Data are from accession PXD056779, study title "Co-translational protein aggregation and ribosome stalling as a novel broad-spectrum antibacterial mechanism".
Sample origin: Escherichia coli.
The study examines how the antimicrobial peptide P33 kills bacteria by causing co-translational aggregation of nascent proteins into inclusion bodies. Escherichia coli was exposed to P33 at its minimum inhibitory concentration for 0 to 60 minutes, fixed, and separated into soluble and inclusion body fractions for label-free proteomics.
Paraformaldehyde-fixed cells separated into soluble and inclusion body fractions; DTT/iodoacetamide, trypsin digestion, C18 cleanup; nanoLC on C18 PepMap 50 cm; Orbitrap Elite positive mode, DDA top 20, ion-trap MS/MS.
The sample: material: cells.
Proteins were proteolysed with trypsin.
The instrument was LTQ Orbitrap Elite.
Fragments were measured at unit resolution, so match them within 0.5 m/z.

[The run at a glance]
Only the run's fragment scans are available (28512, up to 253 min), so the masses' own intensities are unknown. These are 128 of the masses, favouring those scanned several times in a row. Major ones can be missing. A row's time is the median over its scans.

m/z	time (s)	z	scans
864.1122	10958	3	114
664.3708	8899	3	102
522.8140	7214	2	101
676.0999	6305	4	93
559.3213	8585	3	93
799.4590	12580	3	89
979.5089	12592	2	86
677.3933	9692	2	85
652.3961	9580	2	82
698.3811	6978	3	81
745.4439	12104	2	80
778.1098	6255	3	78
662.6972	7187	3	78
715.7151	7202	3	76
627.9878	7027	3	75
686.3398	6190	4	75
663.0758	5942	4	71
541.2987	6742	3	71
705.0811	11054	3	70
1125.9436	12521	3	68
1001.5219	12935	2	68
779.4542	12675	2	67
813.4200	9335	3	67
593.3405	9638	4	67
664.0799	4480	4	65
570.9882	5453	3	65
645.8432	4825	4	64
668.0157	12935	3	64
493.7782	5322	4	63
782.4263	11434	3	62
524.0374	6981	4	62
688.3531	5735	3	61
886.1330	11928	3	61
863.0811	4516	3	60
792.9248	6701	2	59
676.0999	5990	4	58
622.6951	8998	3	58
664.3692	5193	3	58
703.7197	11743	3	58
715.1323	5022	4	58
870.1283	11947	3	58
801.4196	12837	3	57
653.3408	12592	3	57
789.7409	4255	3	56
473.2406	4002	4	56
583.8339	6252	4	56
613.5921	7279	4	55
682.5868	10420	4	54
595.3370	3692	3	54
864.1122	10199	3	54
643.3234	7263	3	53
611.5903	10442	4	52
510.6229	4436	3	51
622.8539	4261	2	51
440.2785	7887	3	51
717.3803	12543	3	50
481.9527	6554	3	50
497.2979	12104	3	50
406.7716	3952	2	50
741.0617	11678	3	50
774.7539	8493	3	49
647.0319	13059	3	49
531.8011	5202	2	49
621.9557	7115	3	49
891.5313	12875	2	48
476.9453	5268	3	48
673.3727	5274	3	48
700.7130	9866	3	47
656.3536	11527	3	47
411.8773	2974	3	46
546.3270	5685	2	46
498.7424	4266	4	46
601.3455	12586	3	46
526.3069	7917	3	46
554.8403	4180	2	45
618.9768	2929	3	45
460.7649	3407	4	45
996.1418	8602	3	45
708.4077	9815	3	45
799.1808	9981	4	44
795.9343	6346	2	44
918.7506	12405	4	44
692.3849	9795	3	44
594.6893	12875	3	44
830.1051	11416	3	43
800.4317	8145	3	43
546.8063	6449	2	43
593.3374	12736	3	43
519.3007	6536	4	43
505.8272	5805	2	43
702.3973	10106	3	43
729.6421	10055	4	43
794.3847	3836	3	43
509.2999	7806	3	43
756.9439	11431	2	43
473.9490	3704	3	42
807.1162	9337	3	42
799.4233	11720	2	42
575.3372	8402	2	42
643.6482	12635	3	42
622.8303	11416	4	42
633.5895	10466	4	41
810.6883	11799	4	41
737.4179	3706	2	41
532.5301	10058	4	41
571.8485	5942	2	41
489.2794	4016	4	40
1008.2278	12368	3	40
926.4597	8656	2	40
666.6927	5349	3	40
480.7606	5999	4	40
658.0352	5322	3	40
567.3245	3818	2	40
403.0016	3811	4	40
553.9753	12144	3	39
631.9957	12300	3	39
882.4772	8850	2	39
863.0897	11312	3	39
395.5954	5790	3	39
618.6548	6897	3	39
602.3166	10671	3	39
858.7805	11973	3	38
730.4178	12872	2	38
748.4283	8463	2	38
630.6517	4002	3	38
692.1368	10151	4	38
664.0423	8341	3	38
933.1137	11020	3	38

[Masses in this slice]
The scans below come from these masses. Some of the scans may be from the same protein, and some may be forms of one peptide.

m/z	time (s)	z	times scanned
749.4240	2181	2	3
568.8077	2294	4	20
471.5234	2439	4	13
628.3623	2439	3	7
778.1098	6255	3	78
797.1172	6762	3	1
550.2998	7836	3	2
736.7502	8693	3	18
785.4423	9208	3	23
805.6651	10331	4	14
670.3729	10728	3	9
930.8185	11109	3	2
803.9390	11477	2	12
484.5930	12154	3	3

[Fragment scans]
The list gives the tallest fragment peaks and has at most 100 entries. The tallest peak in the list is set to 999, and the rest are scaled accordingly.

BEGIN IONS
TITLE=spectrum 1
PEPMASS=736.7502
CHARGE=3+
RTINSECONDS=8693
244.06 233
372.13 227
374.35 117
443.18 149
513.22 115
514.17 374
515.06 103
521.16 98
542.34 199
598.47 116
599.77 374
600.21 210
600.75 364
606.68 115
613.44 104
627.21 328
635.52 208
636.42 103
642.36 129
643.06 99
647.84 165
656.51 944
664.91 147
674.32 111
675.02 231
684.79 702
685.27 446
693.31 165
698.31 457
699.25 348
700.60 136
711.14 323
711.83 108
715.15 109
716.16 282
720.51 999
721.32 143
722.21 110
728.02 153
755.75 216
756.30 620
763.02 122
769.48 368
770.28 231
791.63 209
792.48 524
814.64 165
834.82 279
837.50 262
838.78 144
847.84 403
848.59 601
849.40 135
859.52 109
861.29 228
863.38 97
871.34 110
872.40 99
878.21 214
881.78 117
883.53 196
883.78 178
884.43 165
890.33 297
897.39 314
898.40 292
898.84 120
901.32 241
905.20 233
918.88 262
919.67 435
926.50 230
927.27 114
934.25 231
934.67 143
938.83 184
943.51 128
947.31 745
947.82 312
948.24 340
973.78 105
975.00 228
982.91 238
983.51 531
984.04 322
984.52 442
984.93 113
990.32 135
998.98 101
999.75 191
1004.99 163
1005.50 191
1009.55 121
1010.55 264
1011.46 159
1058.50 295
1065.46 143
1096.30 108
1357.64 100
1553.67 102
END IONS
Shortlist:
1. AKDATNKAADIVLQAAIAAGAPK, 99%
Protein: Bifunctional aldehyde-alcohol dehydrogenase AdhE (adhE, P0A9Q8)
Peak annotations:
b14++: 720.51
b13++: 656.51
y20++ or b20++: 947.31
b15++: 756.30
b21++: 983.51
y8: 698.31
b17++: 847.84
y6: 514.17
b12++: 599.77
y9: 769.48
y7: 627.21
y10: 897.39
y11: 1010.55
b19++: 918.88
y2: 244.06
y4: 372.13
b16++: 791.63
b18++: 883.53
y21++: 1004.99
y11 isotope: 1011.46
y5: 443.18
b9: 871.34
y6 isotope: 515.06

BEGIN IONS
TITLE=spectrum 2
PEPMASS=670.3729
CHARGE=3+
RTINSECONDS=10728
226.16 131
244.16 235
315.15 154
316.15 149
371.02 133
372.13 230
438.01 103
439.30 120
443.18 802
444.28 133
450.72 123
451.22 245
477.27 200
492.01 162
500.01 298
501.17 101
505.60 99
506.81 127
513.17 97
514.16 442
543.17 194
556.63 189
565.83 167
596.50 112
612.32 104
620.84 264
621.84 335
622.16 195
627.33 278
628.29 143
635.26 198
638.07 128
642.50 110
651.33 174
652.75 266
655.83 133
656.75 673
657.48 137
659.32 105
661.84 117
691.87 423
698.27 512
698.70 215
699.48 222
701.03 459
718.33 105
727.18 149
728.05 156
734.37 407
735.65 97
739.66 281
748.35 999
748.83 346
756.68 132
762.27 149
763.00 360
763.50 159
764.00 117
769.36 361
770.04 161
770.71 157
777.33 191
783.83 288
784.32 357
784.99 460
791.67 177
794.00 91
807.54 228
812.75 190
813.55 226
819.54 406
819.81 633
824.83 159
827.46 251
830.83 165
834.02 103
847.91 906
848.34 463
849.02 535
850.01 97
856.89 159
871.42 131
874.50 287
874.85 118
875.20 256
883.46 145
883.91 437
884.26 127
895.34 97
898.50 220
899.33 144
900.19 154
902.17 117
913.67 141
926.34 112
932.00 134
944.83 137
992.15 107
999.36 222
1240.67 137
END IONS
Compared with scan 1, this peptide measures about 199.13 Da lighter. The peaks in common include that scan's y2, y4, y5, y6, y7, y8 and y9. Moved by the same mass, divided by the ion's charge: that scan's b13++ to 556.63 (b11++ here), b14++ to 620.84 (b12++ here), b15++ to 656.75 (b13++ here), b16++ to 691.87 (b14++ here), b17++ to 748.35 (b15++ here).
Shortlist:
1. DATNKAADIVLQAAIAAGAPK, 99%
Protein: Bifunctional aldehyde-alcohol dehydrogenase AdhE (adhE, P0A9Q8)
Peak annotations:
b15++: 748.35
b18++: 847.91
y5: 443.18
b13++: 656.75
b17++: 819.81
y8: 698.27
y6: 514.16
b19++: 883.91
b14++: 691.87
y9: 769.36
b16++: 784.32
y7: 627.33
b12++: 620.84
y2: 244.16
y4: 372.13
b10: 999.36
b11++: 556.63
y3: 315.15
y7 isotope: 628.29
b12: 1240.67
b20++: 932.00
y5 isotope: 444.28
b9++: 450.72
b5-NH3: 513.17

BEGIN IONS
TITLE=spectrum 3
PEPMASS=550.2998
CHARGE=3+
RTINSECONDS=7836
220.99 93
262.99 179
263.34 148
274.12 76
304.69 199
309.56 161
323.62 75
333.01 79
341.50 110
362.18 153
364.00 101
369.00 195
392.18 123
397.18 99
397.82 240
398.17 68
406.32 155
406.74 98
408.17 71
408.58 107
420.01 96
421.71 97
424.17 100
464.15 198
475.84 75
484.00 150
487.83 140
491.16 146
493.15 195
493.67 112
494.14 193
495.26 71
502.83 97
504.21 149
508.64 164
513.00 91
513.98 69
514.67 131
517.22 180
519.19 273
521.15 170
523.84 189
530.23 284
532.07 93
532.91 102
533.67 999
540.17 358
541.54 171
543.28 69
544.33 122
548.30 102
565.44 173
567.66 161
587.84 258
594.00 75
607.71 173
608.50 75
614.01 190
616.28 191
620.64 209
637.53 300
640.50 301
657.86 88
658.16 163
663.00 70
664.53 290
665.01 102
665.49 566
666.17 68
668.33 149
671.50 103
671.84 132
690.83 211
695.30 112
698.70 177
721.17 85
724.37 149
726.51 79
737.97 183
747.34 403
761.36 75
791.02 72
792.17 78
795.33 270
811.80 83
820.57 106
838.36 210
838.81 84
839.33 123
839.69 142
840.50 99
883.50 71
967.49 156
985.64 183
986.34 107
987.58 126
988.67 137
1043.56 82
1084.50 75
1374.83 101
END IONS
Shortlist:
1. RPPITVFDDFWKK, 99%
Protein: NH(3)-dependent NAD(+) synthetase (nadE, Q8XDZ9)
Peak annotations:
y12++: 747.34
b6: 664.53
y6: 838.36
b8++ or b4: 464.15
y7: 985.64
y11++: 698.70
b5: 565.44
b7++: 406.32
b5-NH3: 548.30
b11: 1374.83
y6++: 420.01
b6++: 333.01
y8: 1084.50

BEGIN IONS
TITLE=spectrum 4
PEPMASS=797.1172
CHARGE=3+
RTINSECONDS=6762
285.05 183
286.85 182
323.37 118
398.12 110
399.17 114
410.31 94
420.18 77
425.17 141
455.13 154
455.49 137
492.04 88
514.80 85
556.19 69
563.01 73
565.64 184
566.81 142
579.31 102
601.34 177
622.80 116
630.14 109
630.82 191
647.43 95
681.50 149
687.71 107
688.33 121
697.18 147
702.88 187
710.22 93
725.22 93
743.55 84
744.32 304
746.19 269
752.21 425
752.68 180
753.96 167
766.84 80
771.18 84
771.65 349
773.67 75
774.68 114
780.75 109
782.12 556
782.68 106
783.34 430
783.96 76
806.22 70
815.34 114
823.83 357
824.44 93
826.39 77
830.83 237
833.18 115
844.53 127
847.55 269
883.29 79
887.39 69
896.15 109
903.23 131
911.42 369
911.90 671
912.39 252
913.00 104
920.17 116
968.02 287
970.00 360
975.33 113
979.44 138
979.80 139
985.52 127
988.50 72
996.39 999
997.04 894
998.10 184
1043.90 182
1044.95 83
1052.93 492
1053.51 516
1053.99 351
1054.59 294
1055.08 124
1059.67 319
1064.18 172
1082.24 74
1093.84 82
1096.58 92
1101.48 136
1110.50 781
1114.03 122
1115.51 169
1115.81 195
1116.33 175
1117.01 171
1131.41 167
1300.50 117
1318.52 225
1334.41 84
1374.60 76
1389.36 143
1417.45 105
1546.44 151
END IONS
Shortlist:
1. [Carbamidomethyl]-INLGIGVYKDETGKTPVLTSVK, 80%
Protein: Aspartate aminotransferase (aspC, P00509), if the peptide is right
Peak annotations:
y19++: 996.39
y21++: 1110.50
y17++: 911.90
y20++: 1053.51
y14++: 752.21
b15++: 823.83
y18++: 968.02
y12++ or b11++: 630.82
b2: 285.05
b4: 455.13
y8: 844.53
y13++: 688.33
b3: 398.12
y7: 743.55
y16++: 883.29
y8-H2O: 826.39
y13: 1374.60
b14++: 773.67
y15+++: 556.19
b8: 887.39

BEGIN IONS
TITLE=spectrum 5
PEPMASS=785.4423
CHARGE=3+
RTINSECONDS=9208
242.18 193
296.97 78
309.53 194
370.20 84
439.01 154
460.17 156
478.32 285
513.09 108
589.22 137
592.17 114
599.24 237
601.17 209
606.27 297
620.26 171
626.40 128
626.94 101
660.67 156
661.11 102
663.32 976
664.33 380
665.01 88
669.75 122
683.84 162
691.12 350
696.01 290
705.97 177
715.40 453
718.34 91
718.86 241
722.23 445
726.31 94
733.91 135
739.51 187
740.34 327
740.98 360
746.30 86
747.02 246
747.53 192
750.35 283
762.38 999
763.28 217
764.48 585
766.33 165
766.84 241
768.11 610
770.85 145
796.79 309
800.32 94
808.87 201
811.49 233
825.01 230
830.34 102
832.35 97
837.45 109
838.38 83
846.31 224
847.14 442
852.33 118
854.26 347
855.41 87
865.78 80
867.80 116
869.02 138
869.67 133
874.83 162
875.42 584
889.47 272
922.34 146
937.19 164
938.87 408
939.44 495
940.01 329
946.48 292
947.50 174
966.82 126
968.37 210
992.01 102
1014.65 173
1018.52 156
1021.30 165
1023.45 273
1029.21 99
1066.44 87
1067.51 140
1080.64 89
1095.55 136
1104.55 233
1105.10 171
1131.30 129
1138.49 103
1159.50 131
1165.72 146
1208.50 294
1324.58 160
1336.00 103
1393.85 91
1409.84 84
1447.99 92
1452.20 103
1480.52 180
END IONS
Shortlist:
1. AVQDVILKN[Deamidated]GALNAAIVGQPAYK, 90%
2. AVQDVILKNGALN[Deamidated]AAIVGQPAYK, 5%
Localization is not certain.
Protein: Bifunctional aldehyde-alcohol dehydrogenase AdhE (adhE, P0A9Q8)
Peak annotations under the best match:
y7: 762.38
y6: 663.32
y8: 875.42
b19++: 939.44
y6 isotope: 664.33
b15++: 740.34
b16++: 796.79
y5: 606.27
y9: 946.48
b14-H2O++: 696.01
y4: 478.32
b22++: 1104.55
y7 isotope: 763.28
y16++: 808.87
y9 isotope: 947.50
y4-H2O: 460.17
y5-NH3: 589.22
b6: 626.40
b17-H2O++: 837.45

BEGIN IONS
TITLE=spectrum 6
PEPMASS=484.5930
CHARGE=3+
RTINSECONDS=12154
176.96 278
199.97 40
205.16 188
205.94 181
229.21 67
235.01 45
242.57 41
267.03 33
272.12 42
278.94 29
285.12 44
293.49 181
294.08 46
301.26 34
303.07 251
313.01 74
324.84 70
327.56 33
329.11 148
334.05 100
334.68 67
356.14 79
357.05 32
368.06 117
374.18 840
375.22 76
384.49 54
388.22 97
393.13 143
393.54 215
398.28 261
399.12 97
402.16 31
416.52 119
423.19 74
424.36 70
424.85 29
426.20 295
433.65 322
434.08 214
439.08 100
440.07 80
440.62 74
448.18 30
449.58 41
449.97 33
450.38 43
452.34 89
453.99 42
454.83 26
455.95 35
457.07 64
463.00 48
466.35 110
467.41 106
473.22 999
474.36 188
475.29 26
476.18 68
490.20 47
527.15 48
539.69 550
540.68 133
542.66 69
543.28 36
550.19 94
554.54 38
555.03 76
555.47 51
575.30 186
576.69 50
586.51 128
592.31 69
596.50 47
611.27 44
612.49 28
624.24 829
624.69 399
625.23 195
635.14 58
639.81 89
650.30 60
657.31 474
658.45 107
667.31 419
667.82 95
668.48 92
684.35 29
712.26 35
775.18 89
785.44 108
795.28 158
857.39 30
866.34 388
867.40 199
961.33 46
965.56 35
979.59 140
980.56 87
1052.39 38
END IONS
Shortlist:
1. GFYDAIQALVAQR, 99%
Protein: Phosphoribosylformylglycinamidine synthase (purL, Q8XA46)
Peak annotations:
y4: 473.22
y3: 374.18
y11++: 624.24
b10++: 539.69
y6: 657.31
b6: 667.31
b8: 866.34
b8++: 433.65
a2: 176.96
b7++: 398.28
y2: 303.07
y7++: 393.54
b8 isotope: 867.40
b2: 205.16
y4 isotope: 474.36
b11++: 575.30
b7: 795.28
y6++: 329.11
b3: 368.06
y7: 785.44
y6 isotope: 658.45
b6++: 334.05
b12++: 639.81
y3-H2O: 356.14
y3 isotope: 375.22
b9++: 490.20
y2-H2O: 285.12

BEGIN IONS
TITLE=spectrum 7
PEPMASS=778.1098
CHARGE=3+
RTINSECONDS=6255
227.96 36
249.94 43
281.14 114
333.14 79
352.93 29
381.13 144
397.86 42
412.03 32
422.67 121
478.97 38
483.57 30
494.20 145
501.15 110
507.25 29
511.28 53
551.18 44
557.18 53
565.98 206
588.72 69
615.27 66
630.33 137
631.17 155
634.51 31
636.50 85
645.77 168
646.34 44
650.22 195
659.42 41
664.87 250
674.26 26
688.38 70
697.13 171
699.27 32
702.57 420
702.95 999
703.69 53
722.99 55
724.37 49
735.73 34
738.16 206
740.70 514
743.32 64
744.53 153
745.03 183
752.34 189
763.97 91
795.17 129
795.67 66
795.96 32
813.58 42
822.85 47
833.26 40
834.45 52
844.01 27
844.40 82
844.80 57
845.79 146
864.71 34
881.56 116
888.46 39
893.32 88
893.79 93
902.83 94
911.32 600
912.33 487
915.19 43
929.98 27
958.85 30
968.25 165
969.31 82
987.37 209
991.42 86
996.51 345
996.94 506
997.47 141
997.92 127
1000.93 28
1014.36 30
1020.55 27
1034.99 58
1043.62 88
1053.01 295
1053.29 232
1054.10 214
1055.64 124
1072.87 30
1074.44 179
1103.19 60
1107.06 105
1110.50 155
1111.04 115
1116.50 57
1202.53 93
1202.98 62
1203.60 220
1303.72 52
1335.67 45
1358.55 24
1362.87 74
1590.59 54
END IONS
Shortlist:
1. INLGIGVYKDETGKTPVLTSVK, 99%
Protein: Aspartate aminotransferase (aspC, P00509)
Peak annotations:
y17++: 911.32
y21+++: 740.70
y19++: 996.94
y20+++: 702.57
y20++: 1053.01
y19+++: 664.87
y11++: 565.98
y14++: 752.34
b14++: 745.03
y18+++: 645.77
y18++: 968.25
y21++: 1110.50
b5-NH3: 494.20
b4-NH3: 381.13
y12++: 630.33
b10-H2O: 1055.64
y8++: 422.67
b11: 1202.53
b17++: 893.79
y3: 333.14
b15++: 795.67
b5: 511.28
b12: 1303.72
y6: 646.34
b16++: 844.01

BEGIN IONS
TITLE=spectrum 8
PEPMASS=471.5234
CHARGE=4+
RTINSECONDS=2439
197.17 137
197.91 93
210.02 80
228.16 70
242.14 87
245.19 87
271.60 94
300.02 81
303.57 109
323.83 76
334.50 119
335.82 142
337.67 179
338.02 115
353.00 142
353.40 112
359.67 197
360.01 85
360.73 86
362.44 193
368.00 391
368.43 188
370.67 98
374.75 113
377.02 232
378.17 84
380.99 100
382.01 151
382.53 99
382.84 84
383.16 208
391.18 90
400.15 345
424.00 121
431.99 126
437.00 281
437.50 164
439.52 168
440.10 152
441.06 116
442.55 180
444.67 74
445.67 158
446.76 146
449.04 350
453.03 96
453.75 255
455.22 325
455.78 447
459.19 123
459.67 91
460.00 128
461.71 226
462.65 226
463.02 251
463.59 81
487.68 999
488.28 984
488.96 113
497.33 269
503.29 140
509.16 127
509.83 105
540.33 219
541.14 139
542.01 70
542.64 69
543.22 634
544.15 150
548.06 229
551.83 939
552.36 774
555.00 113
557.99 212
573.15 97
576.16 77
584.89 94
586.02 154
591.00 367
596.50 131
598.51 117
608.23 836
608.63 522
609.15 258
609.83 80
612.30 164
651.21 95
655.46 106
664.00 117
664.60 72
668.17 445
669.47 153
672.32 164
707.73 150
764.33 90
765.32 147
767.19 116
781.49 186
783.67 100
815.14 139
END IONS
Shortlist:
1. LKVQAQIQGDEIRVTGK, 99%
Protein: Nucleotide-binding protein YajQ (yajQ, P0A8E9)
Peak annotations:
y9++: 487.68
y10++: 551.83
y11++: 608.23
b8++: 455.78
y16+++: 591.00
b5: 540.33
b7: 781.49
y12++: 672.32
b2: 242.14

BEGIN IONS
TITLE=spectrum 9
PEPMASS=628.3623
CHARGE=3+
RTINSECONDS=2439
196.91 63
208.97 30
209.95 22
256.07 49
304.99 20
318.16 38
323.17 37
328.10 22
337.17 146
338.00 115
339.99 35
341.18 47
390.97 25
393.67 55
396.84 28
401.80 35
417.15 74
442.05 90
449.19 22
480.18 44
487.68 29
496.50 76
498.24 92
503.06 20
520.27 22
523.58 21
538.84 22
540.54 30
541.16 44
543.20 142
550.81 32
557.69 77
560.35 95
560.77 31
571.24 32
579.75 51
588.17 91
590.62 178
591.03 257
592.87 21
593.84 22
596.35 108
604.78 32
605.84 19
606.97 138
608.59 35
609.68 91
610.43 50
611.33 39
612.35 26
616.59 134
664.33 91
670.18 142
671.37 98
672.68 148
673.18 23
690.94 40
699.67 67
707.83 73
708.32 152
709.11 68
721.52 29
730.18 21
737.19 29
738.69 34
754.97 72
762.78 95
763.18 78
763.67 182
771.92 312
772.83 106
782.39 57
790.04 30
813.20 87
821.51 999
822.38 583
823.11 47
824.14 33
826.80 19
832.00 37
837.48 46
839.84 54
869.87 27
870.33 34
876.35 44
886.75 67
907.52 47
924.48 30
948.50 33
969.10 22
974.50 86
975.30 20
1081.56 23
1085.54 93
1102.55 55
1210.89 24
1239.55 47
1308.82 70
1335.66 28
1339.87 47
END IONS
Same neutral mass as scan 8, in a different charge state and at about the same time. Shared peaks include scan 8's y11++, y12++ and y16+++.
Shortlist:
1. LKVQAQIQGDEIRVTGK, 99%
Protein: Nucleotide-binding protein YajQ (yajQ, P0A8E9)
Peak annotations:
y15++: 821.51
y14++: 771.92
y16+++: 591.03
y13++: 708.32
y12++: 672.68
y6++: 337.17
y5: 560.35
y10-NH3: 1085.54
y9: 974.50
y10: 1102.55
b3: 341.18
y11++: 608.59
b14++: 790.04
b10: 1081.56

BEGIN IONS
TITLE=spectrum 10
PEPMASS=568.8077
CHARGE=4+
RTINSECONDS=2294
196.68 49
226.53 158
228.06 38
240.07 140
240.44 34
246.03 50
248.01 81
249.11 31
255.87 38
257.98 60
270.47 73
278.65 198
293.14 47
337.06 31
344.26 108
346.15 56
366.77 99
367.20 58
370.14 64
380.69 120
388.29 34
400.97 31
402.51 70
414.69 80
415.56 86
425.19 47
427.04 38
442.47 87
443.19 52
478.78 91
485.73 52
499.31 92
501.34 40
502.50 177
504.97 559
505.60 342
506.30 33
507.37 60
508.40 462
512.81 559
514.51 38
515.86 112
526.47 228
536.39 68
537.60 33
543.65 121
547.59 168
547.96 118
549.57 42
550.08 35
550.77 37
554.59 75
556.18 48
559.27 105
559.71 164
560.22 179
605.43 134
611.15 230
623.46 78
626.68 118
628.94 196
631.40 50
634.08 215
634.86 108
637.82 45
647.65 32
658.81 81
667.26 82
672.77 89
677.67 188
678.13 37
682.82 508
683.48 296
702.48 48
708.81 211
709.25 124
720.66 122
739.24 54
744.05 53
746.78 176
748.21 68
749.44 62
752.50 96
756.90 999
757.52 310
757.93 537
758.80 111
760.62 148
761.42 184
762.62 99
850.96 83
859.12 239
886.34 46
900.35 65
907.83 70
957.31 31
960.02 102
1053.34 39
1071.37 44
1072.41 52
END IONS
Shortlist:
1. LLKEYLPASYHEGSKNPVAR, 99%
Protein: Bifunctional aldehyde-alcohol dehydrogenase AdhE (adhE, P0A9Q8)
Peak annotations:
y14++: 756.90
y14+++: 504.97
y18+++: 682.82
b9++: 508.40
b15++: 859.12
b16+++: 611.15
y13++: 708.81
y5++: 278.65
b6: 760.62
y19+++: 720.66
b6++: 380.69
y10++: 547.96
y12++: 672.77
y4: 442.47
b11++: 658.81
y2: 246.03
y5: 556.18

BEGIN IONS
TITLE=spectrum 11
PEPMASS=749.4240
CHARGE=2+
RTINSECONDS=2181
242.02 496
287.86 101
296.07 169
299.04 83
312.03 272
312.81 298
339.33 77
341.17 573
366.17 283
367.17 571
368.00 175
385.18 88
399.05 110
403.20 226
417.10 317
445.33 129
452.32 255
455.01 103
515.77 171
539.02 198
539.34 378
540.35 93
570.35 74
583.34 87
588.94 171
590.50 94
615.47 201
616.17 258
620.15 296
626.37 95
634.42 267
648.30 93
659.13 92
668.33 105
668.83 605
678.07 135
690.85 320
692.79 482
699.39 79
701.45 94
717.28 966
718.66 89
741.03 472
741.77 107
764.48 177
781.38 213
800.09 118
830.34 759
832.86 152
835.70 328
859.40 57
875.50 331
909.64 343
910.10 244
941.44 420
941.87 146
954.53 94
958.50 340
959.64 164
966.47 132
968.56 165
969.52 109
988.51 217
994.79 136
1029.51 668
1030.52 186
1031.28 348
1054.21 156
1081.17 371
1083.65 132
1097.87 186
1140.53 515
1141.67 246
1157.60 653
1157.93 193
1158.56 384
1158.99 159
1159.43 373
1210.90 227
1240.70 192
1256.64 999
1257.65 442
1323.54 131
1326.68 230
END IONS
Shortlist:
1. LKVQAQIQGDEIR, 99%
Protein: Nucleotide-binding protein YajQ (yajQ, P0A8E9)
Peak annotations:
y11: 1256.64
y6: 717.28
y7: 830.34
y9: 1029.51
y10: 1157.60
b3: 341.17
b2: 242.02
y12++: 692.79
y11 isotope: 1257.65
b8: 909.64
y8: 958.50
y3: 417.10
b4-NH3: 452.32
b7: 781.38
y9 isotope: 1030.52
b7-NH3: 764.48
y8 isotope: 959.64
b9: 966.47
b12: 1323.54
b6: 668.33
y6-H2O: 699.39
y10-H2O++: 570.35

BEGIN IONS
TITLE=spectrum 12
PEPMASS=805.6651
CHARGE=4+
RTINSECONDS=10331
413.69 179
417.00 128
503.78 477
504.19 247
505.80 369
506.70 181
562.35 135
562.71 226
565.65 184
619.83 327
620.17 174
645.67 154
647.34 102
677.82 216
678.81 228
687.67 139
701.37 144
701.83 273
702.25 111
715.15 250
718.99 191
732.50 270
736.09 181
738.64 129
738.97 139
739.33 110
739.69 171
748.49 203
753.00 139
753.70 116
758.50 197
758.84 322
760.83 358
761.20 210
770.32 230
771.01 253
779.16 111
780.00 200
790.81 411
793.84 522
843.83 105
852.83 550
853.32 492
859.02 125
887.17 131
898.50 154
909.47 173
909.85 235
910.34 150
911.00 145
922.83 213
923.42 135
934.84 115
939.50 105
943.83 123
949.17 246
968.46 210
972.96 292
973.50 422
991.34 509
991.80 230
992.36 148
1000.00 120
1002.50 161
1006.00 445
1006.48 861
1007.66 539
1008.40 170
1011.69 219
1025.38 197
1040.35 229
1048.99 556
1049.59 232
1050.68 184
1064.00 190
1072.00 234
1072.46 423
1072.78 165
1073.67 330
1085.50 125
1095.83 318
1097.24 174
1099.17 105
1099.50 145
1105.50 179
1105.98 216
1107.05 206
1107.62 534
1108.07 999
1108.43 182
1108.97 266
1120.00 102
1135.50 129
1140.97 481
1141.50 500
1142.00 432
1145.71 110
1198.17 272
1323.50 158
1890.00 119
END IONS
Shortlist:
1. GSERSPVLLALDYNPTGDKEAPVYAC[Carbamidomethyl]LVGK, 99%
Protein: Peptidase B (pepB, P37095)
Peak annotations:
y9: 1006.48
y19++: 1048.99
y16++: 852.83
b21++: 1107.62
y18++: 991.34
y21++: 1141.50
y9++: 503.78
b20++: 1072.46
b27+++: 973.50
b10++: 505.80
b12++: 619.83
b14++: 758.84
y20++: 1105.98
y21+++: 761.20
b8++: 413.69
y8: 909.47
b13++: 701.37
b21+++: 738.97
b11++: 562.35
b18++: 943.83
b9: 939.50
y6: 647.34

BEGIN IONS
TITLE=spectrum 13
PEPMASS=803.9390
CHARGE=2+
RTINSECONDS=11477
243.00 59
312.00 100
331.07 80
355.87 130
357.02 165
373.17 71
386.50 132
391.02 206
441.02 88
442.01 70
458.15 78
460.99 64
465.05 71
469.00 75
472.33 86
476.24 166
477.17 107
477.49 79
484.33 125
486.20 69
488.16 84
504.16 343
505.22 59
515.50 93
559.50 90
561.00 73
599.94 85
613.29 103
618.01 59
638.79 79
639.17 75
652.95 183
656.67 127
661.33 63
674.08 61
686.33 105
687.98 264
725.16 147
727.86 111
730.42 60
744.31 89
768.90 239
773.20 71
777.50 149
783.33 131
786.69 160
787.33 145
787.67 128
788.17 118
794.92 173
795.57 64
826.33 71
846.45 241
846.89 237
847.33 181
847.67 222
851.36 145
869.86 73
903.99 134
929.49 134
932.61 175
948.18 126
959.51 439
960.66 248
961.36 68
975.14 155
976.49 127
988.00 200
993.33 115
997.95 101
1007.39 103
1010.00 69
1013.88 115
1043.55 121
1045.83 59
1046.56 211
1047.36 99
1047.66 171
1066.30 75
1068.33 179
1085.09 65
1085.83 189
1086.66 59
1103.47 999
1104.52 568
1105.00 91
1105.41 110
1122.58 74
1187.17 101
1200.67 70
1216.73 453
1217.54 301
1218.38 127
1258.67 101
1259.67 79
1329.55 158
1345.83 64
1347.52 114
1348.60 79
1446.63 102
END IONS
Shortlist:
1. GIGYLPQEASIFRR, 35%
Protein: Lipopolysaccharide export system ATP-binding protein LptB (lptB, P0A9V3), if the peptide is right
Peak annotations:
y9: 1103.47
y9 isotope: 1104.52
y10: 1216.73
b5: 504.16
y10 isotope: 1217.54
b4: 391.02
precursor-H2O++: 794.92
a5: 476.24
b9: 929.49
b12-H2O: 1258.67
y2: 331.07
b4-H2O: 373.17
b5-H2O: 486.20
y5-NH3: 661.33
b5 isotope: 505.22

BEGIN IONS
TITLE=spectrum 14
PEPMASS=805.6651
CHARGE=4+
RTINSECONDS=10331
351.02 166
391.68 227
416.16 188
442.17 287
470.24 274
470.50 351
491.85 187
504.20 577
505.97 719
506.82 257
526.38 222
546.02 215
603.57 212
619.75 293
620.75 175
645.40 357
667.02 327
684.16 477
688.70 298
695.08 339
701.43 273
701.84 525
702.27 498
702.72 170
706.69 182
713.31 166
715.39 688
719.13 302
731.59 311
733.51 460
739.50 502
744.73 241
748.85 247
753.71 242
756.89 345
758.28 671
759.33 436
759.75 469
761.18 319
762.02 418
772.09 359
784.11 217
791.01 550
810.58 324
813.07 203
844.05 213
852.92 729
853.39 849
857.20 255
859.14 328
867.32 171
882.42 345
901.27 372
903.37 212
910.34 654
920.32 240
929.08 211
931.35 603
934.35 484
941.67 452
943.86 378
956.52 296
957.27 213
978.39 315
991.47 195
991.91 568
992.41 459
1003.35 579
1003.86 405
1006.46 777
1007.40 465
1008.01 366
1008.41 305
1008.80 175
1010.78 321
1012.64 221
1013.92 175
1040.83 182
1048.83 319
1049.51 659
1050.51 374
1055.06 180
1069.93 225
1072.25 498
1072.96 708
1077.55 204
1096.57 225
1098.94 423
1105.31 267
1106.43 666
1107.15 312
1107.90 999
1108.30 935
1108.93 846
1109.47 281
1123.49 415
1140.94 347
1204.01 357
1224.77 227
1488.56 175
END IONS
Same precursor as scan 12 and at about the same time. Shared peaks include that scan's b10++, b12++, b13++, b18++, b20++, b21++, y9 and y21+++.
Shortlist:
1. GSERSPVLLALDYNPTGDKEAPVYAC[Carbamidomethyl]LVGK, 99%
Protein: Peptidase B (pepB, P37095)
Peak annotations:
b21++: 1107.90
y16++: 853.39
y9: 1006.46
b10++: 505.97
y17++: 910.34
y18++: 991.91
b20++: 1072.25
y9 isotope: 1007.40
b18++: 943.86
b19++: 1008.01
b9++: 470.50
y21++: 1140.94
y7: 810.58
y21+++: 761.18
b12++: 619.75
b13++: 701.43
y20-H2O++: 1096.57
y16-H2O++: 844.05
y10: 1077.55
y4: 416.16
y29+++: 1055.06
b7: 713.31

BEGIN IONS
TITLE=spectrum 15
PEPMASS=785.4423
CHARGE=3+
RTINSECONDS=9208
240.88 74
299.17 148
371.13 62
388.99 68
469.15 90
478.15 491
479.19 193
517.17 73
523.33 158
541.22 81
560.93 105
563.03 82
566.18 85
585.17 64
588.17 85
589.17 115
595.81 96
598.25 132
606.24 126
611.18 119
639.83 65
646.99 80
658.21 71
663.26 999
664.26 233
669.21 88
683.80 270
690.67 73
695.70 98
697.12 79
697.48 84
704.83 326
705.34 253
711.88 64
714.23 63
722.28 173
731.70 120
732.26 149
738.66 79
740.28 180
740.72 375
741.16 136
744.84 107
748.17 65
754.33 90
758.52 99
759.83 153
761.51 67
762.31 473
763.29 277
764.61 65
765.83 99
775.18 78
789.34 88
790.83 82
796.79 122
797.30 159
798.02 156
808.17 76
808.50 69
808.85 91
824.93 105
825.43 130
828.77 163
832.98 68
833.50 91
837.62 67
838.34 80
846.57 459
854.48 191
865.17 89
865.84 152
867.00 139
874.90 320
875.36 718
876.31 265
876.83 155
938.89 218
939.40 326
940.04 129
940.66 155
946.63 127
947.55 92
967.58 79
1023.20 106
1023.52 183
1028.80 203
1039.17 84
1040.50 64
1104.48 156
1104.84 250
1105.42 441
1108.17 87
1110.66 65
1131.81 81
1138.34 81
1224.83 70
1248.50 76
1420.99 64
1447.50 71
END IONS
Same precursor as scan 5 and at about the same time. Recurring here: scan 5's b22++, y4, y5, y6, y7, y8, y9 and y16++.
Shortlist:
1. AVQDVILKN[Deamidated]GALNAAIVGQPAYK, 98%
Protein: Bifunctional aldehyde-alcohol dehydrogenase AdhE (adhE, P0A9Q8)
Peak annotations:
y6: 663.26
y8: 875.36
y4: 478.15
y7: 762.31
b17++: 846.57
b15++: 740.72
b14++: 704.83
b19++: 939.40
b18++: 874.90
y7 isotope: 763.29
y8 isotope: 876.31
b22++: 1104.84
y6 isotope: 664.26
y20++: 1028.80
y4 isotope: 479.19
b21++: 1023.52
b7-NH3: 722.28
b16++: 797.30
b3: 299.17
y9: 946.63
y5: 606.24
y5-NH3: 589.17
y15++: 744.84
y9 isotope: 947.55
y16++: 808.85
y17++: 865.17
b13++: 669.21
y11++: 566.18
y5-H2O: 588.17
y13++: 658.21
b17-H2O++: 837.62
b11: 1110.66

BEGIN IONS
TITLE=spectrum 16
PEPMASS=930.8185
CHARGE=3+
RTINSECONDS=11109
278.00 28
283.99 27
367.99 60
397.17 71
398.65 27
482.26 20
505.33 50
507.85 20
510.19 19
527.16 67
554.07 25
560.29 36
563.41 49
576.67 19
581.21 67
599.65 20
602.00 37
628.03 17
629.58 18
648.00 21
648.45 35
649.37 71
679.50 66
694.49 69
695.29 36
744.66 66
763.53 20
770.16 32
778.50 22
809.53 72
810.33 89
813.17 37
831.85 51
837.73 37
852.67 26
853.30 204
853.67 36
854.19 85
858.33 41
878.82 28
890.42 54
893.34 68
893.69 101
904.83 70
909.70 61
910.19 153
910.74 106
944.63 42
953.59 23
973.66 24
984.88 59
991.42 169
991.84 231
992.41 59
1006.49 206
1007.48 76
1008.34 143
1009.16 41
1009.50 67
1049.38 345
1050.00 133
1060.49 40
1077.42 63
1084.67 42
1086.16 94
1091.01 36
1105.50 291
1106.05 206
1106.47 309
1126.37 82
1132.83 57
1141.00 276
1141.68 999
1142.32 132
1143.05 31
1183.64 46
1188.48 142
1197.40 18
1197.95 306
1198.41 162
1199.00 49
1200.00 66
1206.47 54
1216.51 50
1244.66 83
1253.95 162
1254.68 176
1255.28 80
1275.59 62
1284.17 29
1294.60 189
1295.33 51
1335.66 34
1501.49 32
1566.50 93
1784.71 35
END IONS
Compared with scan 12, the neutral mass is about 429.20 Da lighter. The peaks in common include that scan's y9, y16++, y19++, y20++ and y21++. Shifted by that mass: scan 12's b9 to 510.19 (b5 here).
Shortlist:
1. SPVLLALDYNPTGDKEAPVYAC[Carbamidomethyl]LVGK, 99%
Protein: Peptidase B (pepB, P37095)
Peak annotations:
y19++: 1049.38
y22++: 1197.95
y20++: 1105.50
y21++: 1141.00
y18++: 991.84
y9: 1006.49
y16++: 853.30
b24++ or y24-H2O++: 1294.60
y23++: 1253.95
y17++: 910.19
y7: 810.33
b23++: 1244.66
y9 isotope: 1007.48
b8: 809.53
b4: 397.17
b7: 694.49
b6: 581.21
y10: 1077.42
y11: 1206.47
b11: 1183.64
y10-NH3: 1060.49
b7 isotope: 695.29
b17: 1784.71
b3: 283.99
b5: 510.19

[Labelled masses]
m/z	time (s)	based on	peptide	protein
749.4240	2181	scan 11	LKVQAQIQGDEIR	yajQ
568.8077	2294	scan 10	LLKEYLPASYHEGSKNPVAR	adhE
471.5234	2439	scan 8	LKVQAQIQGDEIRVTGK	yajQ
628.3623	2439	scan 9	LKVQAQIQGDEIRVTGK	yajQ
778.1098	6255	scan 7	INLGIGVYKDETGKTPVLTSVK	aspC
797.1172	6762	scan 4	[Carbamidomethyl]-INLGIGVYKDETGKTPVLTSVK (uncertain)	aspC, if the peptide is right
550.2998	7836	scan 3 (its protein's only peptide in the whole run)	RPPITVFDDFWKK	nadE (rests on one peptide)
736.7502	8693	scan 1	AKDATNKAADIVLQAAIAAGAPK	adhE
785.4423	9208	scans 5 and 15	AVQDVILKN[Deamidated]GALNAAIVGQPAYK	adhE
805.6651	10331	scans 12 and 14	GSERSPVLLALDYNPTGDKEAPVYAC[Carbamidomethyl]LVGK	pepB
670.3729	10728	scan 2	DATNKAADIVLQAAIAAGAPK	adhE
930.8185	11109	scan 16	SPVLLALDYNPTGDKEAPVYAC[Carbamidomethyl]LVGK	pepB
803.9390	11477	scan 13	GIGYLPQEASIFRR (only a guess)	lptB, if the peptide is right
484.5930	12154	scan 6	GFYDAIQALVAQR	purL

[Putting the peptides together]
- Scans 1, 2, 5, 10 and 15: 4 peptides of Bifunctional aldehyde-alcohol dehydrogenase AdhE (adhE, P0A9Q8). These scans cover residues 142-164, 281-303 and 681-700 of its 891 residues.
- Scans 8, 9 and 11: 2 peptides of Nucleotide-binding protein YajQ (yajQ, P0A8E9). These scans cover residues 119-135 of its 163 residues.
- Scans 12, 14 and 16: 2 peptides of Peptidase B (pepB, P37095). These scans cover residues 166-195 of its 427 residues.